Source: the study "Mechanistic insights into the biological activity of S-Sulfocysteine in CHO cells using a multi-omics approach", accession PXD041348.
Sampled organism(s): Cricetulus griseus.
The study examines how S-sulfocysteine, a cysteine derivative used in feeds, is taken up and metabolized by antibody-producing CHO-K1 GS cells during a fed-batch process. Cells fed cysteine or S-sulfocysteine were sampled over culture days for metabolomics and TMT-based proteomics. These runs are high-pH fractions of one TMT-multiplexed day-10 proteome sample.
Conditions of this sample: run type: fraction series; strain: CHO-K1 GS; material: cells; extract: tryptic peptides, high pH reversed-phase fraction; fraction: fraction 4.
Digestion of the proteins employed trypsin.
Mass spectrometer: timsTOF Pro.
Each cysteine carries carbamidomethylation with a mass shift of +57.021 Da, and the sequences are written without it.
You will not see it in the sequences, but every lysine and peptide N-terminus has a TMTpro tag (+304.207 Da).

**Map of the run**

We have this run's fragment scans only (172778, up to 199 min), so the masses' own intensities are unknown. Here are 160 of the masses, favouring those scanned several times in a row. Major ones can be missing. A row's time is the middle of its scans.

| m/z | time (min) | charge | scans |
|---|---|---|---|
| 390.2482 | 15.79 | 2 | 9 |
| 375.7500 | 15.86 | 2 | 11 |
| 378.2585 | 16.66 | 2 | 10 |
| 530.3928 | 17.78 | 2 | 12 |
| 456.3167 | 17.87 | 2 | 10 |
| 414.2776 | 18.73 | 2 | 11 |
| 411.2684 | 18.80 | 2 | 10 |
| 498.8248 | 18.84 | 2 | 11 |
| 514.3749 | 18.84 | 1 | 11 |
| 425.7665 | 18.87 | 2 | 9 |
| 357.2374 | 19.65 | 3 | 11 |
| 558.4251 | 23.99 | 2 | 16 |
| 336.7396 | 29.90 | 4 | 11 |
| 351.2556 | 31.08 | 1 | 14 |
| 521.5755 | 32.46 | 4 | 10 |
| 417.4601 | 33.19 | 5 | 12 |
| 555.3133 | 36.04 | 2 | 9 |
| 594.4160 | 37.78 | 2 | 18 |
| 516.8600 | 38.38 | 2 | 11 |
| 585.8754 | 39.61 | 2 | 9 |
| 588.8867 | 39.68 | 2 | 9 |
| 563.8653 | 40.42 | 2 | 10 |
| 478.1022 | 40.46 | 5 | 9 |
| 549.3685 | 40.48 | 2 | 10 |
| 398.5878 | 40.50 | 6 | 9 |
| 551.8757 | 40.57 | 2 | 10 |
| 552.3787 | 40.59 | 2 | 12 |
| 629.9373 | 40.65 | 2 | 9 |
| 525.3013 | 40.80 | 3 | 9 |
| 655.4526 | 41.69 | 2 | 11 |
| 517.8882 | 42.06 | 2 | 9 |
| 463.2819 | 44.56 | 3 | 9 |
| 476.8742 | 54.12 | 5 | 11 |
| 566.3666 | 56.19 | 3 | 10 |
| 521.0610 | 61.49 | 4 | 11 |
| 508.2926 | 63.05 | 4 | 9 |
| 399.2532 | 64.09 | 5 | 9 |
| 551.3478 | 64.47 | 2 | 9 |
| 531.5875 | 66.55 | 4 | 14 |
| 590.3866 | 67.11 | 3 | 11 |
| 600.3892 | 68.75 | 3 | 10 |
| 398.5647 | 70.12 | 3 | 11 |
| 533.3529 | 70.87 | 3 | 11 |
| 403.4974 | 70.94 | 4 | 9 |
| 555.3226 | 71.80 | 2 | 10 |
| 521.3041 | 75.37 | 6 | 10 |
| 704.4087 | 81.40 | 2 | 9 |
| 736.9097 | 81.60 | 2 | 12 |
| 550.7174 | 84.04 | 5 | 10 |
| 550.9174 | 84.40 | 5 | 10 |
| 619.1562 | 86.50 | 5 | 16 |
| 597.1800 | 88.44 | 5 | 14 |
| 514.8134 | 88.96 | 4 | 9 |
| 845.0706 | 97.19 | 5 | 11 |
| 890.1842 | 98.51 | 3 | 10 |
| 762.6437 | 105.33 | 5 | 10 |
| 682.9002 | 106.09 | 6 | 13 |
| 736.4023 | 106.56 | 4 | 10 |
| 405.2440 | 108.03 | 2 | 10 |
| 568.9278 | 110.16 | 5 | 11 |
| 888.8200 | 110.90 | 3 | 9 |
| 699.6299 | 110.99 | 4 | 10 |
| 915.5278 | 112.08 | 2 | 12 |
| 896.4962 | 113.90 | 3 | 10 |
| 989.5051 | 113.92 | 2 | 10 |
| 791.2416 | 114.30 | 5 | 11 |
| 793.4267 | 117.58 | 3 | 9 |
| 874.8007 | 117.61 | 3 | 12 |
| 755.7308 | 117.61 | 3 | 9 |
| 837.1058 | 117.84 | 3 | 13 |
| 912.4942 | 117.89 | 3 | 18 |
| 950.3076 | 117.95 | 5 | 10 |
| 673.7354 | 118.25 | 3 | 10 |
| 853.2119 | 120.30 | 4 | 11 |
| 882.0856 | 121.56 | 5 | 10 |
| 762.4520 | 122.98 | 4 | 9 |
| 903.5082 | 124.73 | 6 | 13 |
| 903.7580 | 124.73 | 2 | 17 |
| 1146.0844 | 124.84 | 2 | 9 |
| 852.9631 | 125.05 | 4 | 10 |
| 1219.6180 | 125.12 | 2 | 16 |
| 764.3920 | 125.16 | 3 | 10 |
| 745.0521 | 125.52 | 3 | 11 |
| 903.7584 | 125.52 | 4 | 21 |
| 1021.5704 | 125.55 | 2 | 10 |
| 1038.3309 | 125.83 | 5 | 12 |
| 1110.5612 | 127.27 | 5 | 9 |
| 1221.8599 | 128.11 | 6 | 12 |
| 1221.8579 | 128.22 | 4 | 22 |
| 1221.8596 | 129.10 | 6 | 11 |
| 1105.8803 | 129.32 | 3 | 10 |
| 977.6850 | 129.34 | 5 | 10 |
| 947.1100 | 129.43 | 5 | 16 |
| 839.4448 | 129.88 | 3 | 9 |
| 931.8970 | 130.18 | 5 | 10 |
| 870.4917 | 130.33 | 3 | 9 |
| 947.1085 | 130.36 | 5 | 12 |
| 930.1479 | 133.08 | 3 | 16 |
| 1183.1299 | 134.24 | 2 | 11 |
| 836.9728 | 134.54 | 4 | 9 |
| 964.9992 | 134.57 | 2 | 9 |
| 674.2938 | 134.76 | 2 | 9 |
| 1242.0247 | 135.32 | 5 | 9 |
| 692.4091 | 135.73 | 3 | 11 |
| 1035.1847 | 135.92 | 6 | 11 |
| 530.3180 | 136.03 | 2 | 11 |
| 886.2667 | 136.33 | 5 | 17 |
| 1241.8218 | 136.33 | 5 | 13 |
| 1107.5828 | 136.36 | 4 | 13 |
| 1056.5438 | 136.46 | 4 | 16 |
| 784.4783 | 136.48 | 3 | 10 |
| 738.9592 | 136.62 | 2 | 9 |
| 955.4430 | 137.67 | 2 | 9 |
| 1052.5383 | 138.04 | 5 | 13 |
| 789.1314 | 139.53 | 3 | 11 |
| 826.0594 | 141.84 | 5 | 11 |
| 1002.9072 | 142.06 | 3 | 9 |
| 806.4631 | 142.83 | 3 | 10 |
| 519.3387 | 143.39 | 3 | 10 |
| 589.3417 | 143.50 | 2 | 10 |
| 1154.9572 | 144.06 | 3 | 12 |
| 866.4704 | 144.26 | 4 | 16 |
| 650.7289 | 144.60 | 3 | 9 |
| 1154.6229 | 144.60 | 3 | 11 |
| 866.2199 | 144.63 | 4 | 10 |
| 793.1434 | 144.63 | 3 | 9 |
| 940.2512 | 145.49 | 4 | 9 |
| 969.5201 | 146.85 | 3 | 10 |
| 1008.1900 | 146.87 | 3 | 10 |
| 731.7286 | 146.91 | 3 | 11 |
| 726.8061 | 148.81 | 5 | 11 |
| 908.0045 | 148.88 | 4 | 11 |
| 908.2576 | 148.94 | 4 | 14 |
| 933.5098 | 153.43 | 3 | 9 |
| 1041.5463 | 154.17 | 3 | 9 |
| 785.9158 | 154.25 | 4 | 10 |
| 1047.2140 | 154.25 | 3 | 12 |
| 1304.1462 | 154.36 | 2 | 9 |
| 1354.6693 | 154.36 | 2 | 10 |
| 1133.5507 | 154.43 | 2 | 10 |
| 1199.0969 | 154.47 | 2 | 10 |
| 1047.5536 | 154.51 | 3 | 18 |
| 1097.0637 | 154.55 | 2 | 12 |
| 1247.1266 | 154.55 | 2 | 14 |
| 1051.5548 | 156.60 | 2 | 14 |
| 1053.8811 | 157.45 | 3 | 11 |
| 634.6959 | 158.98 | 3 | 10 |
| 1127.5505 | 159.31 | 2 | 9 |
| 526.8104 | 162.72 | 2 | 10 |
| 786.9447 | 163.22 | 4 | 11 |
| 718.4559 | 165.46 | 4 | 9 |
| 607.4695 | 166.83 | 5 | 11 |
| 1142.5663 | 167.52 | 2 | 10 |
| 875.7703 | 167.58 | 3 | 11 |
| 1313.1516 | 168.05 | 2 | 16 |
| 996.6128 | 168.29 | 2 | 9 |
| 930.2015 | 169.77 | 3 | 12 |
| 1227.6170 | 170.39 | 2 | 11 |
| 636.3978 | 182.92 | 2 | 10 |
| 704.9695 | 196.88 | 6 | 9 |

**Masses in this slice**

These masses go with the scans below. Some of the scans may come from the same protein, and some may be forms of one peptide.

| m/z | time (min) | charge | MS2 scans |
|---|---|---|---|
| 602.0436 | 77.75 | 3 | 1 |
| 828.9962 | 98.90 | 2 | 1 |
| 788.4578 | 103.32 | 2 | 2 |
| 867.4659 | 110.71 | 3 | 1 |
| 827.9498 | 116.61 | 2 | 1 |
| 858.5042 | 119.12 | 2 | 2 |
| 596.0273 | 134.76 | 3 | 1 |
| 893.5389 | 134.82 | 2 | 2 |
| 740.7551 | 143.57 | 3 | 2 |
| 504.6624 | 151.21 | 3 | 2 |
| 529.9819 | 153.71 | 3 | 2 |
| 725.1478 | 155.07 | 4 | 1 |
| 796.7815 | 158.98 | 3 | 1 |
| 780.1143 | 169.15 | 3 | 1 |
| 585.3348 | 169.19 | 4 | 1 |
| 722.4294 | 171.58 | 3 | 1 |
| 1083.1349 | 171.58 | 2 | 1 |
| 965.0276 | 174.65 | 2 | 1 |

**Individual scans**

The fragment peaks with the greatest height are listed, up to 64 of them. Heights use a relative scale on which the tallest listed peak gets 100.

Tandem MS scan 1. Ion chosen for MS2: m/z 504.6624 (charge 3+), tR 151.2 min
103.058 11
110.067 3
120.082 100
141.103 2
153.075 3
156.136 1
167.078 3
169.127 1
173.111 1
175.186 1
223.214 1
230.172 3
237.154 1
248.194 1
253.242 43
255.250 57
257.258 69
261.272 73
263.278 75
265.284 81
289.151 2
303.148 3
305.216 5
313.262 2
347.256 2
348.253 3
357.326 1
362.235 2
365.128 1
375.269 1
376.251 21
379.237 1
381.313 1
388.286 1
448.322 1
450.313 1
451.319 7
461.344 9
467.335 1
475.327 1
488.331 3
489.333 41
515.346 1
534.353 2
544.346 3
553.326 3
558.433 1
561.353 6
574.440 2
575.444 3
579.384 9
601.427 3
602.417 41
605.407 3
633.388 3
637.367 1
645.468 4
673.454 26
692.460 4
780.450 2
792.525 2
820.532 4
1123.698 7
Rank 1: AILAFLQK, probability 0.99
Identified fragments: 451.319 y1; 692.460 y3; 376.251 b1; 489.333 b2; 602.417 b3; 673.454 b4; 348.253 a1; 461.344 a2; 120.082 immonium F; 305.216 cleaved tag

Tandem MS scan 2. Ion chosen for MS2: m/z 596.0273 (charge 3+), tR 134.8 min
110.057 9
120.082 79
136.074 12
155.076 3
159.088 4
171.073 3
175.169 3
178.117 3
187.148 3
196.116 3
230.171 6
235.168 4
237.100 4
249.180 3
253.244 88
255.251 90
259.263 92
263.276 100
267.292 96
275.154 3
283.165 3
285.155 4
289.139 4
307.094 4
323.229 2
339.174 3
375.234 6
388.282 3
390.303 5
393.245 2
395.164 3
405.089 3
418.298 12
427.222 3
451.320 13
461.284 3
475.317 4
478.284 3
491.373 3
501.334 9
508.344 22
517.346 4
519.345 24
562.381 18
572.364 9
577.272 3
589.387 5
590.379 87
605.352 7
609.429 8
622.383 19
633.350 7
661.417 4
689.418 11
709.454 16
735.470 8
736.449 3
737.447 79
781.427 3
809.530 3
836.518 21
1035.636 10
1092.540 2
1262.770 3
Rank 1: LTAFVNTLNGK, probability 0.99
Identified fragments: 451.320 y1; 508.344 y2; 622.383 y3; 735.470 y4; 418.298 b1; 519.345 b2; 590.379 b3; 737.447 b4; 836.518 b5; 605.352 y3-NH3; 501.334 b2-H2O; 572.364 b3-H2O; 390.303 a1; 562.381 a3; 709.454 a4; 285.155 int(LNG); 120.082 immonium F

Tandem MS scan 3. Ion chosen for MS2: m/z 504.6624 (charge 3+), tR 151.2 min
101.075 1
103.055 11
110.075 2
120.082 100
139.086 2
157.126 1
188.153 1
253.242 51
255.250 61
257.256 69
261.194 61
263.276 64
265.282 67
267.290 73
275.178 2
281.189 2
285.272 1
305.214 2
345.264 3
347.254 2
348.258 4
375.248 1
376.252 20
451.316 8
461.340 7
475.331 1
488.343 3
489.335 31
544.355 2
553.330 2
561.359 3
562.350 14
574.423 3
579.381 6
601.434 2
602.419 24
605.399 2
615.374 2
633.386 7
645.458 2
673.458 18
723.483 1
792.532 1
Same precursor as scan 1 and at about the same time. The peaks in common include scan 1's b1, b2, b3, b4 and y1.
Rank 1: AILAFLQK, probability 0.99
Identified fragments: 451.316 y1; 579.381 y2; 376.252 b1; 489.335 b2; 602.419 b3; 673.458 b4; 562.350 y2-NH3; 348.258 a1; 461.340 a2; 574.423 a3; 645.458 a4; 120.082 immonium F; 305.214 cleaved tag

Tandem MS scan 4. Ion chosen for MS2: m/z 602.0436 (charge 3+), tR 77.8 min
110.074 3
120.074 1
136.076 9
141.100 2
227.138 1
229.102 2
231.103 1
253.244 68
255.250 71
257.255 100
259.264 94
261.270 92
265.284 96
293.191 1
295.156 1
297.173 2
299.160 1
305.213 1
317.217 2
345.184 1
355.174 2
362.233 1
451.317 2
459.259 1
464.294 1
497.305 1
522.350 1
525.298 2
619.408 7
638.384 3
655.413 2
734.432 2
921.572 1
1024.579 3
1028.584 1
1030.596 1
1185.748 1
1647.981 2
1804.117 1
Rank 1: GYLKDPAK, probability 0.90
Identified fragments: 451.317 y1; 522.350 y2; 619.408 y3; 734.432 y4; 362.233 b1; 525.298 b2; 638.384 b3; 497.305 a2; 136.076 immonium Y; 305.213 cleaved tag

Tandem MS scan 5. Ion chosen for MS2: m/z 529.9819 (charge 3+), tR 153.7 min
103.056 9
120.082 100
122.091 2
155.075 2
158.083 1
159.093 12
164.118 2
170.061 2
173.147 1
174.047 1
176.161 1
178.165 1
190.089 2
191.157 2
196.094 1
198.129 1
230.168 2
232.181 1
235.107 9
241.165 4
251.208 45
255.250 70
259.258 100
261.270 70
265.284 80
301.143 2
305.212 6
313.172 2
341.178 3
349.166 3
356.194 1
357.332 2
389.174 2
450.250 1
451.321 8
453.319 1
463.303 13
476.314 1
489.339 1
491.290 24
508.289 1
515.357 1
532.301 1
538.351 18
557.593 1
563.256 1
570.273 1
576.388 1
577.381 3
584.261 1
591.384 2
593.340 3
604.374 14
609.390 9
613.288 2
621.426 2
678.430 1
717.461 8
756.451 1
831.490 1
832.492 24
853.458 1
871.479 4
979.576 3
Rank 1: WLLDFASK, probability 0.99
Identified fragments: 451.321 y1; 538.351 y2; 609.390 y3; 756.451 y4; 871.479 y5; 491.290 b1; 604.374 b2; 717.461 b3; 832.492 b4; 979.576 b5; 591.384 y3-H2O; 853.458 y5-H2O; 463.303 a1; 576.388 a2; 120.082 immonium F; 159.093 immonium W; 305.212 cleaved tag

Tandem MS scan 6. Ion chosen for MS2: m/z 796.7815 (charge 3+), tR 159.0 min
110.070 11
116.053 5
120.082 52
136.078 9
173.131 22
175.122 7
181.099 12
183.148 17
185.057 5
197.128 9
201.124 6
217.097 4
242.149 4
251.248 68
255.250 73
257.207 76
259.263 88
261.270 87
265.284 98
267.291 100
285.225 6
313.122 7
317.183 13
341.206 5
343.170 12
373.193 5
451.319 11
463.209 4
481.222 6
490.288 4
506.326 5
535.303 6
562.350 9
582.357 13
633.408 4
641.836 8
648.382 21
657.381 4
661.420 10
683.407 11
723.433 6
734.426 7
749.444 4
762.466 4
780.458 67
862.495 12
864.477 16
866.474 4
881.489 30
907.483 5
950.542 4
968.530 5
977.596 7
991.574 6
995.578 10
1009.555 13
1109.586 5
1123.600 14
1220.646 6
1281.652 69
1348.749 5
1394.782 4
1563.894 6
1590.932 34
Rank 1: TELFSIDNGLLTPTMK, probability 0.99
Identified fragments: 451.319 y1; 582.357 y2; 683.407 y3; 780.458 y4; 535.303 b2; 648.382 b3; 995.578 b6; 1281.652 b9; 864.477 b5-H2O; 120.082 immonium F

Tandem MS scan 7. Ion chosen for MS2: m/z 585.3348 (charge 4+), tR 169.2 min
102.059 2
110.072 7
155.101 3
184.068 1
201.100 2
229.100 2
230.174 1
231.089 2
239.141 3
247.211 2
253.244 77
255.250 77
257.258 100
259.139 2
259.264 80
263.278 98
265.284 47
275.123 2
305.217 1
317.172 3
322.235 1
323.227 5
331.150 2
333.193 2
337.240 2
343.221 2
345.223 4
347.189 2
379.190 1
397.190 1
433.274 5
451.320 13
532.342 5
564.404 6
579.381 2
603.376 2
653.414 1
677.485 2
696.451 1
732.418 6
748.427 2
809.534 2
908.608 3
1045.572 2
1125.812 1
Rank 1: QVAELAECIGSALIQK, probability 0.90
Identified fragments: 451.320 y1; 579.381 y2; 433.274 b1; 532.342 b2; 603.376 b3; 732.418 b4; 1045.572 b7; 305.217 cleaved tag

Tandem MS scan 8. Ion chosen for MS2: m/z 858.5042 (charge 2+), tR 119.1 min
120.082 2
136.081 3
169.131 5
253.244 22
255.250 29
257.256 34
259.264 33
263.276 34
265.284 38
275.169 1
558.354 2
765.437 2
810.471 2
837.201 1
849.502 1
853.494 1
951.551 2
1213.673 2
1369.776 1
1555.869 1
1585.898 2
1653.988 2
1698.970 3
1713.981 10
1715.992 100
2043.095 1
Rank 1: GPVFFVNAEK, probability 0.60
Identified fragments: 765.437 y4; 558.354 b3; 951.551 b6; 849.502 parent-H2O++; 1715.992 parent; 120.082 immonium F

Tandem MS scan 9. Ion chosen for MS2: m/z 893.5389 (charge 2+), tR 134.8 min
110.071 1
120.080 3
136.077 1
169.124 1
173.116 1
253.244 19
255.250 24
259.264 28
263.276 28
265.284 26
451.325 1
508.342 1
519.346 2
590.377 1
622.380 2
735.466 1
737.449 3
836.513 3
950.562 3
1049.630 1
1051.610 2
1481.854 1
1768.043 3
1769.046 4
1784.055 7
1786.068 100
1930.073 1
Same neutral mass as scan 2, in a different charge state and at about the same time. The peaks in common include that scan's b2, b3, b4, b5, y1, y2, y3 and y4.
Rank 1: LTAFVNTLNGK, probability 0.90
Identified fragments: 451.325 y1; 508.342 y2; 622.380 y3; 735.466 y4; 1049.630 y7; 519.346 b2; 590.377 b3; 737.449 b4; 836.513 b5; 950.562 b6; 1051.610 b7; 1786.068 parent; 120.080 immonium F

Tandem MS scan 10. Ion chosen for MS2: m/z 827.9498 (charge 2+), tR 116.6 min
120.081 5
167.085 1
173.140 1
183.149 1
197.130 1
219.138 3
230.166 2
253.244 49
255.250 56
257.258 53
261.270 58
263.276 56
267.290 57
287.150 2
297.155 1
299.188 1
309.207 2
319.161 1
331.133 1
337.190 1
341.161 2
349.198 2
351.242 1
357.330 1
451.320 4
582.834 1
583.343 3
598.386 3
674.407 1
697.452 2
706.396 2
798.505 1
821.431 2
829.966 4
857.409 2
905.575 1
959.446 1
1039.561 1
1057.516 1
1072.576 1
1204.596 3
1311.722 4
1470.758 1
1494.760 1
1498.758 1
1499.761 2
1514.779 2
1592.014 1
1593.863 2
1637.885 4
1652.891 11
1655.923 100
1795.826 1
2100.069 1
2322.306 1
Rank 1: FMCNTVFK, probability 0.90
Identified fragments: 451.320 y1; 598.386 y2; 697.452 y3; 798.505 y4; 1072.576 y6; 857.409 b4; 1057.516 b6; 1204.596 b7; 120.081 immonium F

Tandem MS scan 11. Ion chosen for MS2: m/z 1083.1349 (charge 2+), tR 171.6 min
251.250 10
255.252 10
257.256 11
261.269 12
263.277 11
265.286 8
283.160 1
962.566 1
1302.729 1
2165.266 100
Rank 1: LMITGAAPVSATVLTFLR, probability 0.60
Identified fragments: 962.566 b7; 2165.266 parent

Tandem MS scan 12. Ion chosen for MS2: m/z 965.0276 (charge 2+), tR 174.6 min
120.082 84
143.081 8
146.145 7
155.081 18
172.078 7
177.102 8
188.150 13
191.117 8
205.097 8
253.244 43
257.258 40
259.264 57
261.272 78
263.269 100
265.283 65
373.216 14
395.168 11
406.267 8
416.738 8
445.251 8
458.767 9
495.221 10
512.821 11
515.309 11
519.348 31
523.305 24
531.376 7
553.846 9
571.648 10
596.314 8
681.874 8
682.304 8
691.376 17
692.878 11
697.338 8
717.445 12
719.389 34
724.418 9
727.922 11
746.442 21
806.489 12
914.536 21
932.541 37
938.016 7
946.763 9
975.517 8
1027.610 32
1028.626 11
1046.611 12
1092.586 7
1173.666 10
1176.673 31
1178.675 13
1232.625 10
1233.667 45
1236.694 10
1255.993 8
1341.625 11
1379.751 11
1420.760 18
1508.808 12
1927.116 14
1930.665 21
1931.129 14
Rank 1: TLPTNTLMGFGAFAAL, probability 0.80
Identified fragments: 406.267 b1; 519.348 b2; 717.445 b4; 932.541 b6; 1176.673 b8; 1233.667 b9; 1508.808 b12; 914.536 b6-H2O; 1027.610 b7-H2O; 1420.760 b11-NH3; 120.082 immonium F

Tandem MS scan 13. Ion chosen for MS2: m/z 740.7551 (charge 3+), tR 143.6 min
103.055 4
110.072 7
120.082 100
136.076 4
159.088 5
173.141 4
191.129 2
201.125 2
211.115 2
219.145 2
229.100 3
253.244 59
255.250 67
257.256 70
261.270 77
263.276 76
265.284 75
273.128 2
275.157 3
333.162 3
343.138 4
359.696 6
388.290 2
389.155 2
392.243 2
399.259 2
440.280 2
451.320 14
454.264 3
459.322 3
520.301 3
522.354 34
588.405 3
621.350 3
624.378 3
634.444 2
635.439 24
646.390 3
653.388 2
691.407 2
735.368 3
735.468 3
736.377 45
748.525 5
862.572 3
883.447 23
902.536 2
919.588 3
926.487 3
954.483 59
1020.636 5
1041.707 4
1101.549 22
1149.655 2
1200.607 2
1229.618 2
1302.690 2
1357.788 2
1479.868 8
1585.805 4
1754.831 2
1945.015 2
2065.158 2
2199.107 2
Rank 1: SQTDFAFVTGNLIAK, probability 0.99
Identified fragments: 451.320 y1; 522.354 y2; 635.439 y3; 748.525 y4; 862.572 y5; 919.588 y6; 1020.636 y7; 392.243 b1; 520.301 b2; 621.350 b3; 736.377 b4; 883.447 b5; 954.483 b6; 1101.549 b7; 1200.607 b8; 1585.805 b12; 926.487 a6; 120.082 immonium F

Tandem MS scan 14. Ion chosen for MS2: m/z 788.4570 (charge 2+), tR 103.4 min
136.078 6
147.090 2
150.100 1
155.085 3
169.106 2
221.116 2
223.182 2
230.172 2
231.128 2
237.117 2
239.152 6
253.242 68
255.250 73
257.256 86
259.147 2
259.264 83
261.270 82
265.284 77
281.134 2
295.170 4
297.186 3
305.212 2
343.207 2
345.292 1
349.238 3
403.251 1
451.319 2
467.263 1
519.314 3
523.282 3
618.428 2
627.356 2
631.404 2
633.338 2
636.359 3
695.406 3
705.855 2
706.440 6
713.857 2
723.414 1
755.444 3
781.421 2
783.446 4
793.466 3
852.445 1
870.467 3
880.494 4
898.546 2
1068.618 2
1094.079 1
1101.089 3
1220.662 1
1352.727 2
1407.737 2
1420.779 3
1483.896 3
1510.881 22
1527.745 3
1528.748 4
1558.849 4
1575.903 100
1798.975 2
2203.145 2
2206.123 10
Rank 1: SMIFSPASK, probability 0.90
Identified fragments: 451.319 y1; 706.440 y4; 793.466 y5; 523.282 b2; 636.359 b3; 783.446 b4; 870.467 b5; 852.445 b5-H2O; 755.444 a4; 1575.903 parent; 305.212 cleaved tag

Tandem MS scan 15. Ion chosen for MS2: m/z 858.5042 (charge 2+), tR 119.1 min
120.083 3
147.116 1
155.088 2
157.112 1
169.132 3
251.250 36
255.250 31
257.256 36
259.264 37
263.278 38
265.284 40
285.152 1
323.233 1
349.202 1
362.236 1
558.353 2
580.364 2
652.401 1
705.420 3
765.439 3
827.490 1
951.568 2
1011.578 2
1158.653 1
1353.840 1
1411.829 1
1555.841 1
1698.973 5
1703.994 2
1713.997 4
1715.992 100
Rank 1: GPVFFVNAEK, probability 0.90
Identified fragments: 580.364 y2; 765.439 y4; 1011.578 y6; 1158.653 y7; 362.236 b1; 558.353 b3; 705.420 b4; 951.568 b6; 1715.992 parent; 120.083 immonium F

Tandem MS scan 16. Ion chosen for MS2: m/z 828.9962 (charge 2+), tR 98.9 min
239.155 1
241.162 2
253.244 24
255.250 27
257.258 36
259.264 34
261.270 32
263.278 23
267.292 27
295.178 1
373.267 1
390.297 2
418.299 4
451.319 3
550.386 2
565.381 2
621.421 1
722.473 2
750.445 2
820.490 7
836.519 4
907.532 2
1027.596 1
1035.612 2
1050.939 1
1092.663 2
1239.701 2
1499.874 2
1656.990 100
Rank 1: IFGQANTAVK, probability 0.90
Identified fragments: 451.319 y1; 550.386 y2; 621.421 y3; 722.473 y4; 836.519 y5; 1035.612 y7; 1239.701 y9; 418.299 b1; 750.445 b4; 820.490 parent-NH3++; 1656.990 parent

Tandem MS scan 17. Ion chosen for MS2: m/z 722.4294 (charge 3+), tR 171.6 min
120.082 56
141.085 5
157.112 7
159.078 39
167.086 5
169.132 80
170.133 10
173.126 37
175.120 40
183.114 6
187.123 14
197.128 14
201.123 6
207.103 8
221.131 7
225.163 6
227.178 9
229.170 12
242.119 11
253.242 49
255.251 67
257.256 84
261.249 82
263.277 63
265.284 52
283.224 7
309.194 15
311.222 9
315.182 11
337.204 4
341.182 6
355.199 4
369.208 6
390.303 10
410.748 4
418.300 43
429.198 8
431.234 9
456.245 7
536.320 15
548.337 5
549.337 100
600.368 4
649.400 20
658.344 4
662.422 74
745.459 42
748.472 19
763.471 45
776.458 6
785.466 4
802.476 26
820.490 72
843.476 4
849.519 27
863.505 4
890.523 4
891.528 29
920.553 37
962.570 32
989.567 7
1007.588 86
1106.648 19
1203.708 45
Rank 1: LMITGAAPVSATVLTFLR, probability 0.99
Identified fragments: 175.120 y1; 536.320 y4; 649.400 y5; 748.472 y6; 849.519 y7; 920.553 y8; 1007.588 y9; 1106.648 y10; 1203.708 y11; 418.300 b1; 549.337 b2; 662.422 b3; 763.471 b4; 820.490 b5; 891.528 b6; 962.570 b7; 989.567 y9-H2O; 745.459 b4-H2O; 802.476 b5-H2O; 390.303 a1; 159.078 int(TG); 169.132 int(PV-CO); 183.114 int(TV-H2O); 197.128 int(PV); 201.123 int(TV); 355.199 int(APVS); 456.245 int(PVSAT); 120.082 immonium F

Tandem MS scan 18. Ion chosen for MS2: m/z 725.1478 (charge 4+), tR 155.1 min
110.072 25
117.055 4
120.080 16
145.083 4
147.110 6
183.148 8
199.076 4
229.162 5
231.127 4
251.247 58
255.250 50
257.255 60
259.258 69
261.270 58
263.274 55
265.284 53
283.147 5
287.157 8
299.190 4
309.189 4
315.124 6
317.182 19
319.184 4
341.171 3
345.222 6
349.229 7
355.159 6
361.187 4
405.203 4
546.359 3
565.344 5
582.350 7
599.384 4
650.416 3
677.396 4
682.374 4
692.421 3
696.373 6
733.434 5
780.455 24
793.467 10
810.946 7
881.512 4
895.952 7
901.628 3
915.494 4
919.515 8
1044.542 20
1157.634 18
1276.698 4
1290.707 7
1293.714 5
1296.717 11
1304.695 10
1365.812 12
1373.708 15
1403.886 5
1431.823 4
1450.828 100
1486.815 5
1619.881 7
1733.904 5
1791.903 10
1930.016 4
Against scan 6, this peptide measures about 509.24 Da heavier. Shared peaks include scan 6's y2 and y4. Shifted by that mass: scan 6's b2 to 1044.542 (b7 here), b3 to 1157.634 (b8 here).
Rank 1: GIAMHTELFSIDNGLLTPTMK, probability 0.99
Identified fragments: 582.350 y2; 780.455 y4; 881.512 y5; 546.359 b3; 677.396 b4; 915.494 b6; 1044.542 b7; 1157.634 b8; 1304.695 b9; 696.373 b10++; 1733.904 b13; 895.952 b14++; 565.344 y2-NH3; 1373.708 b10-H2O; 1486.815 b11-H2O; 1276.698 a9; 110.072 immonium H; 120.080 immonium F

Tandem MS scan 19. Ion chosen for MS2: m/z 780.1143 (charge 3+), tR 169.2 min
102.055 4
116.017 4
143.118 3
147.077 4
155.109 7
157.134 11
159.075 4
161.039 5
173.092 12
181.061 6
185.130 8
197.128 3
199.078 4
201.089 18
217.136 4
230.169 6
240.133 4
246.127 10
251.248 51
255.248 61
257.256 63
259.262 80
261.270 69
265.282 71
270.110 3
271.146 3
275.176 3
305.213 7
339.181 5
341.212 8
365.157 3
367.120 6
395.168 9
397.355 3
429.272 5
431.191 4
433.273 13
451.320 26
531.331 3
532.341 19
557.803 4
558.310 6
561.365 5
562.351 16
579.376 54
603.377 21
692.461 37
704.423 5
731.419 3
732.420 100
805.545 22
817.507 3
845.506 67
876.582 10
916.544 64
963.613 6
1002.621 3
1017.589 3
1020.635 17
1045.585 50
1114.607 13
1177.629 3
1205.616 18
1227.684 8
The same neutral mass as scan 7, at another charge and at about the same time. Recurring here: scan 7's b1, b2, b3, b4, b7, y1 and y2.
Rank 1: QVAELAECIGSALIQK, probability 0.99
Identified fragments: 451.320 y1; 579.376 y2; 692.461 y3; 805.545 y4; 876.582 y5; 963.613 y6; 1020.635 y7; 433.273 b1; 532.341 b2; 603.377 b3; 732.420 b4; 845.506 b5; 916.544 b6; 1045.585 b7; 1205.616 b8; 561.365 y2-H2O; 562.351 y2-NH3; 1002.621 y7-H2O; 704.423 a4; 817.507 a5; 1017.589 a7; 157.134 int(LA-CO); 159.075 int(SA); 185.130 int(LA); 102.055 immonium E; 305.213 cleaved tag

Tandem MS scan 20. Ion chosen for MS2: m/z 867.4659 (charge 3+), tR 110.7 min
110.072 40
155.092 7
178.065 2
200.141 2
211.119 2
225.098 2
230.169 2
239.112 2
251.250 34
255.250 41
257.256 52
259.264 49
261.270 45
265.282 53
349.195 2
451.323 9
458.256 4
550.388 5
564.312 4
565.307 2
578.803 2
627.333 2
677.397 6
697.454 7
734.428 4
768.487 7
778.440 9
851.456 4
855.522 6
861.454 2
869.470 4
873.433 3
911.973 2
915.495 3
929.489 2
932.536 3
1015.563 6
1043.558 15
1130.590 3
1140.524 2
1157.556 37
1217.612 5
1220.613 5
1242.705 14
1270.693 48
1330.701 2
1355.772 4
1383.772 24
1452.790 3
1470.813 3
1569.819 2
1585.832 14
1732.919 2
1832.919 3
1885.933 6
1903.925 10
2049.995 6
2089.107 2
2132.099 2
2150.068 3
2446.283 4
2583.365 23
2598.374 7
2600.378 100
Rank 1: GAMITHQNIISDCSAFVK, probability 0.99
Identified fragments: 451.323 y1; 550.388 y2; 697.454 y3; 768.487 y4; 855.522 y5; 1015.563 y6; 1130.590 y7; 1217.612 y8; 1330.701 y9; 911.973 y13++; 564.312 b3; 677.397 b4; 778.440 b5; 915.495 b6; 458.256 b6++; 1043.558 b7; 1270.693 b9; 1383.772 b10; 1470.813 b11; 1585.832 b12; 873.433 b13++; 1832.919 b14; 1903.925 b15; 2150.068 b17; 627.333 b9-NH3++; 1452.790 b11-H2O; 1885.933 b15-H2O; 1355.772 a10; 861.454 parent-H2O+++; 2600.378 parent; 110.072 immonium H

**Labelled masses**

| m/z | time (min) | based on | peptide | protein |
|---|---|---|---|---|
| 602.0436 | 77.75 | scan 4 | GYLKDPAK | Long-chain-fatty-acid--CoA ligase (G3I8X2) |
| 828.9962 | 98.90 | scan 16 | IFGQANTAVK | Long-chain-fatty-acid--CoA ligase (G3I8X2) |
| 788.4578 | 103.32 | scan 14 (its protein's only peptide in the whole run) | SMIFSPASK | Stim2 (rests on one peptide) |
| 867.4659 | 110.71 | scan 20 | GAMITHQNIISDCSAFVK | Long-chain-fatty-acid--CoA ligase (G3I8X2) |
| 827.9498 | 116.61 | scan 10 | FMCNTVFK | 26S proteasome non-ATPase regulatory subunit 4 (A0A2Z6LPQ5) |
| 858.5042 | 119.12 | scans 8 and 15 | GPVFFVNAEK | 1-alkyl-2-acetylglycerophosphocholine esterase (A0A061IHN3) |
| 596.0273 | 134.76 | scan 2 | LTAFVNTLNGK | 26S proteasome non-ATPase regulatory subunit 4 (A0A2Z6LPQ5) |
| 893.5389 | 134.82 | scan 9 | LTAFVNTLNGK | 26S proteasome non-ATPase regulatory subunit 4 (A0A2Z6LPQ5) |
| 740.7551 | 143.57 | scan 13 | SQTDFAFVTGNLIAK | 1-alkyl-2-acetylglycerophosphocholine esterase (A0A061IHN3) |
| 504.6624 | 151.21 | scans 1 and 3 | AILAFLQK | 1-alkyl-2-acetylglycerophosphocholine esterase (A0A061IHN3) |
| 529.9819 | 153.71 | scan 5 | WLLDFASK | Long-chain-fatty-acid--CoA ligase (G3I8X2) |
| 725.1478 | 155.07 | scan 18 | GIAMHTELFSIDNGLLTPTMK | Long-chain-fatty-acid--CoA ligase (G3I8X2) |
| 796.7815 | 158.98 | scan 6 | TELFSIDNGLLTPTMK | Long-chain-fatty-acid--CoA ligase (G3I8X2) |
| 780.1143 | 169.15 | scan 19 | QVAELAECIGSALIQK | Long-chain-fatty-acid--CoA ligase (G3I8X2) |
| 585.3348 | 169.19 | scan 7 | QVAELAECIGSALIQK | Long-chain-fatty-acid--CoA ligase (G3I8X2) |
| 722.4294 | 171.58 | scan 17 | LMITGAAPVSATVLTFLR | Long-chain-fatty-acid--CoA ligase (G3I8X2) |
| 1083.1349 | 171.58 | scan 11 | LMITGAAPVSATVLTFLR (uncertain) | Long-chain-fatty-acid--CoA ligase (G3I8X2), if the peptide is right |
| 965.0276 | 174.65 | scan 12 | TLPTNTLMGFGAFAAL (uncertain) | Long-chain-fatty-acid--CoA ligase (G3I8X2), if the peptide is right |

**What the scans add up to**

- Scans 1, 3, 13 and 15: 3 peptides of 1-alkyl-2-acetylglycerophosphocholine esterase (H671_2g6450, A0A061IHN3). These scans cover residues 298-307, 339-353 and 375-382 of its 617 residues. Scan 8 may belong here too.
- Scans 2, 9 and 10: 2 peptides of 26S proteasome non-ATPase regulatory subunit 4 (H671_1g1430, A0A2Z6LPQ5). These scans cover residues 429-436 and 727-737 of its 954 residues.
- Scans 4, 5, 6, 7, 16, 17, 18, 19 and 20: 8 peptides of Long-chain-fatty-acid--CoA ligase (I79_020004, G3I8X2). These scans cover residues 125-140, 285-302, 403-412, 414-421, 456-473, 544-551 and 681-701 of its 724 residues. Scans 11 and 12 may belong here too.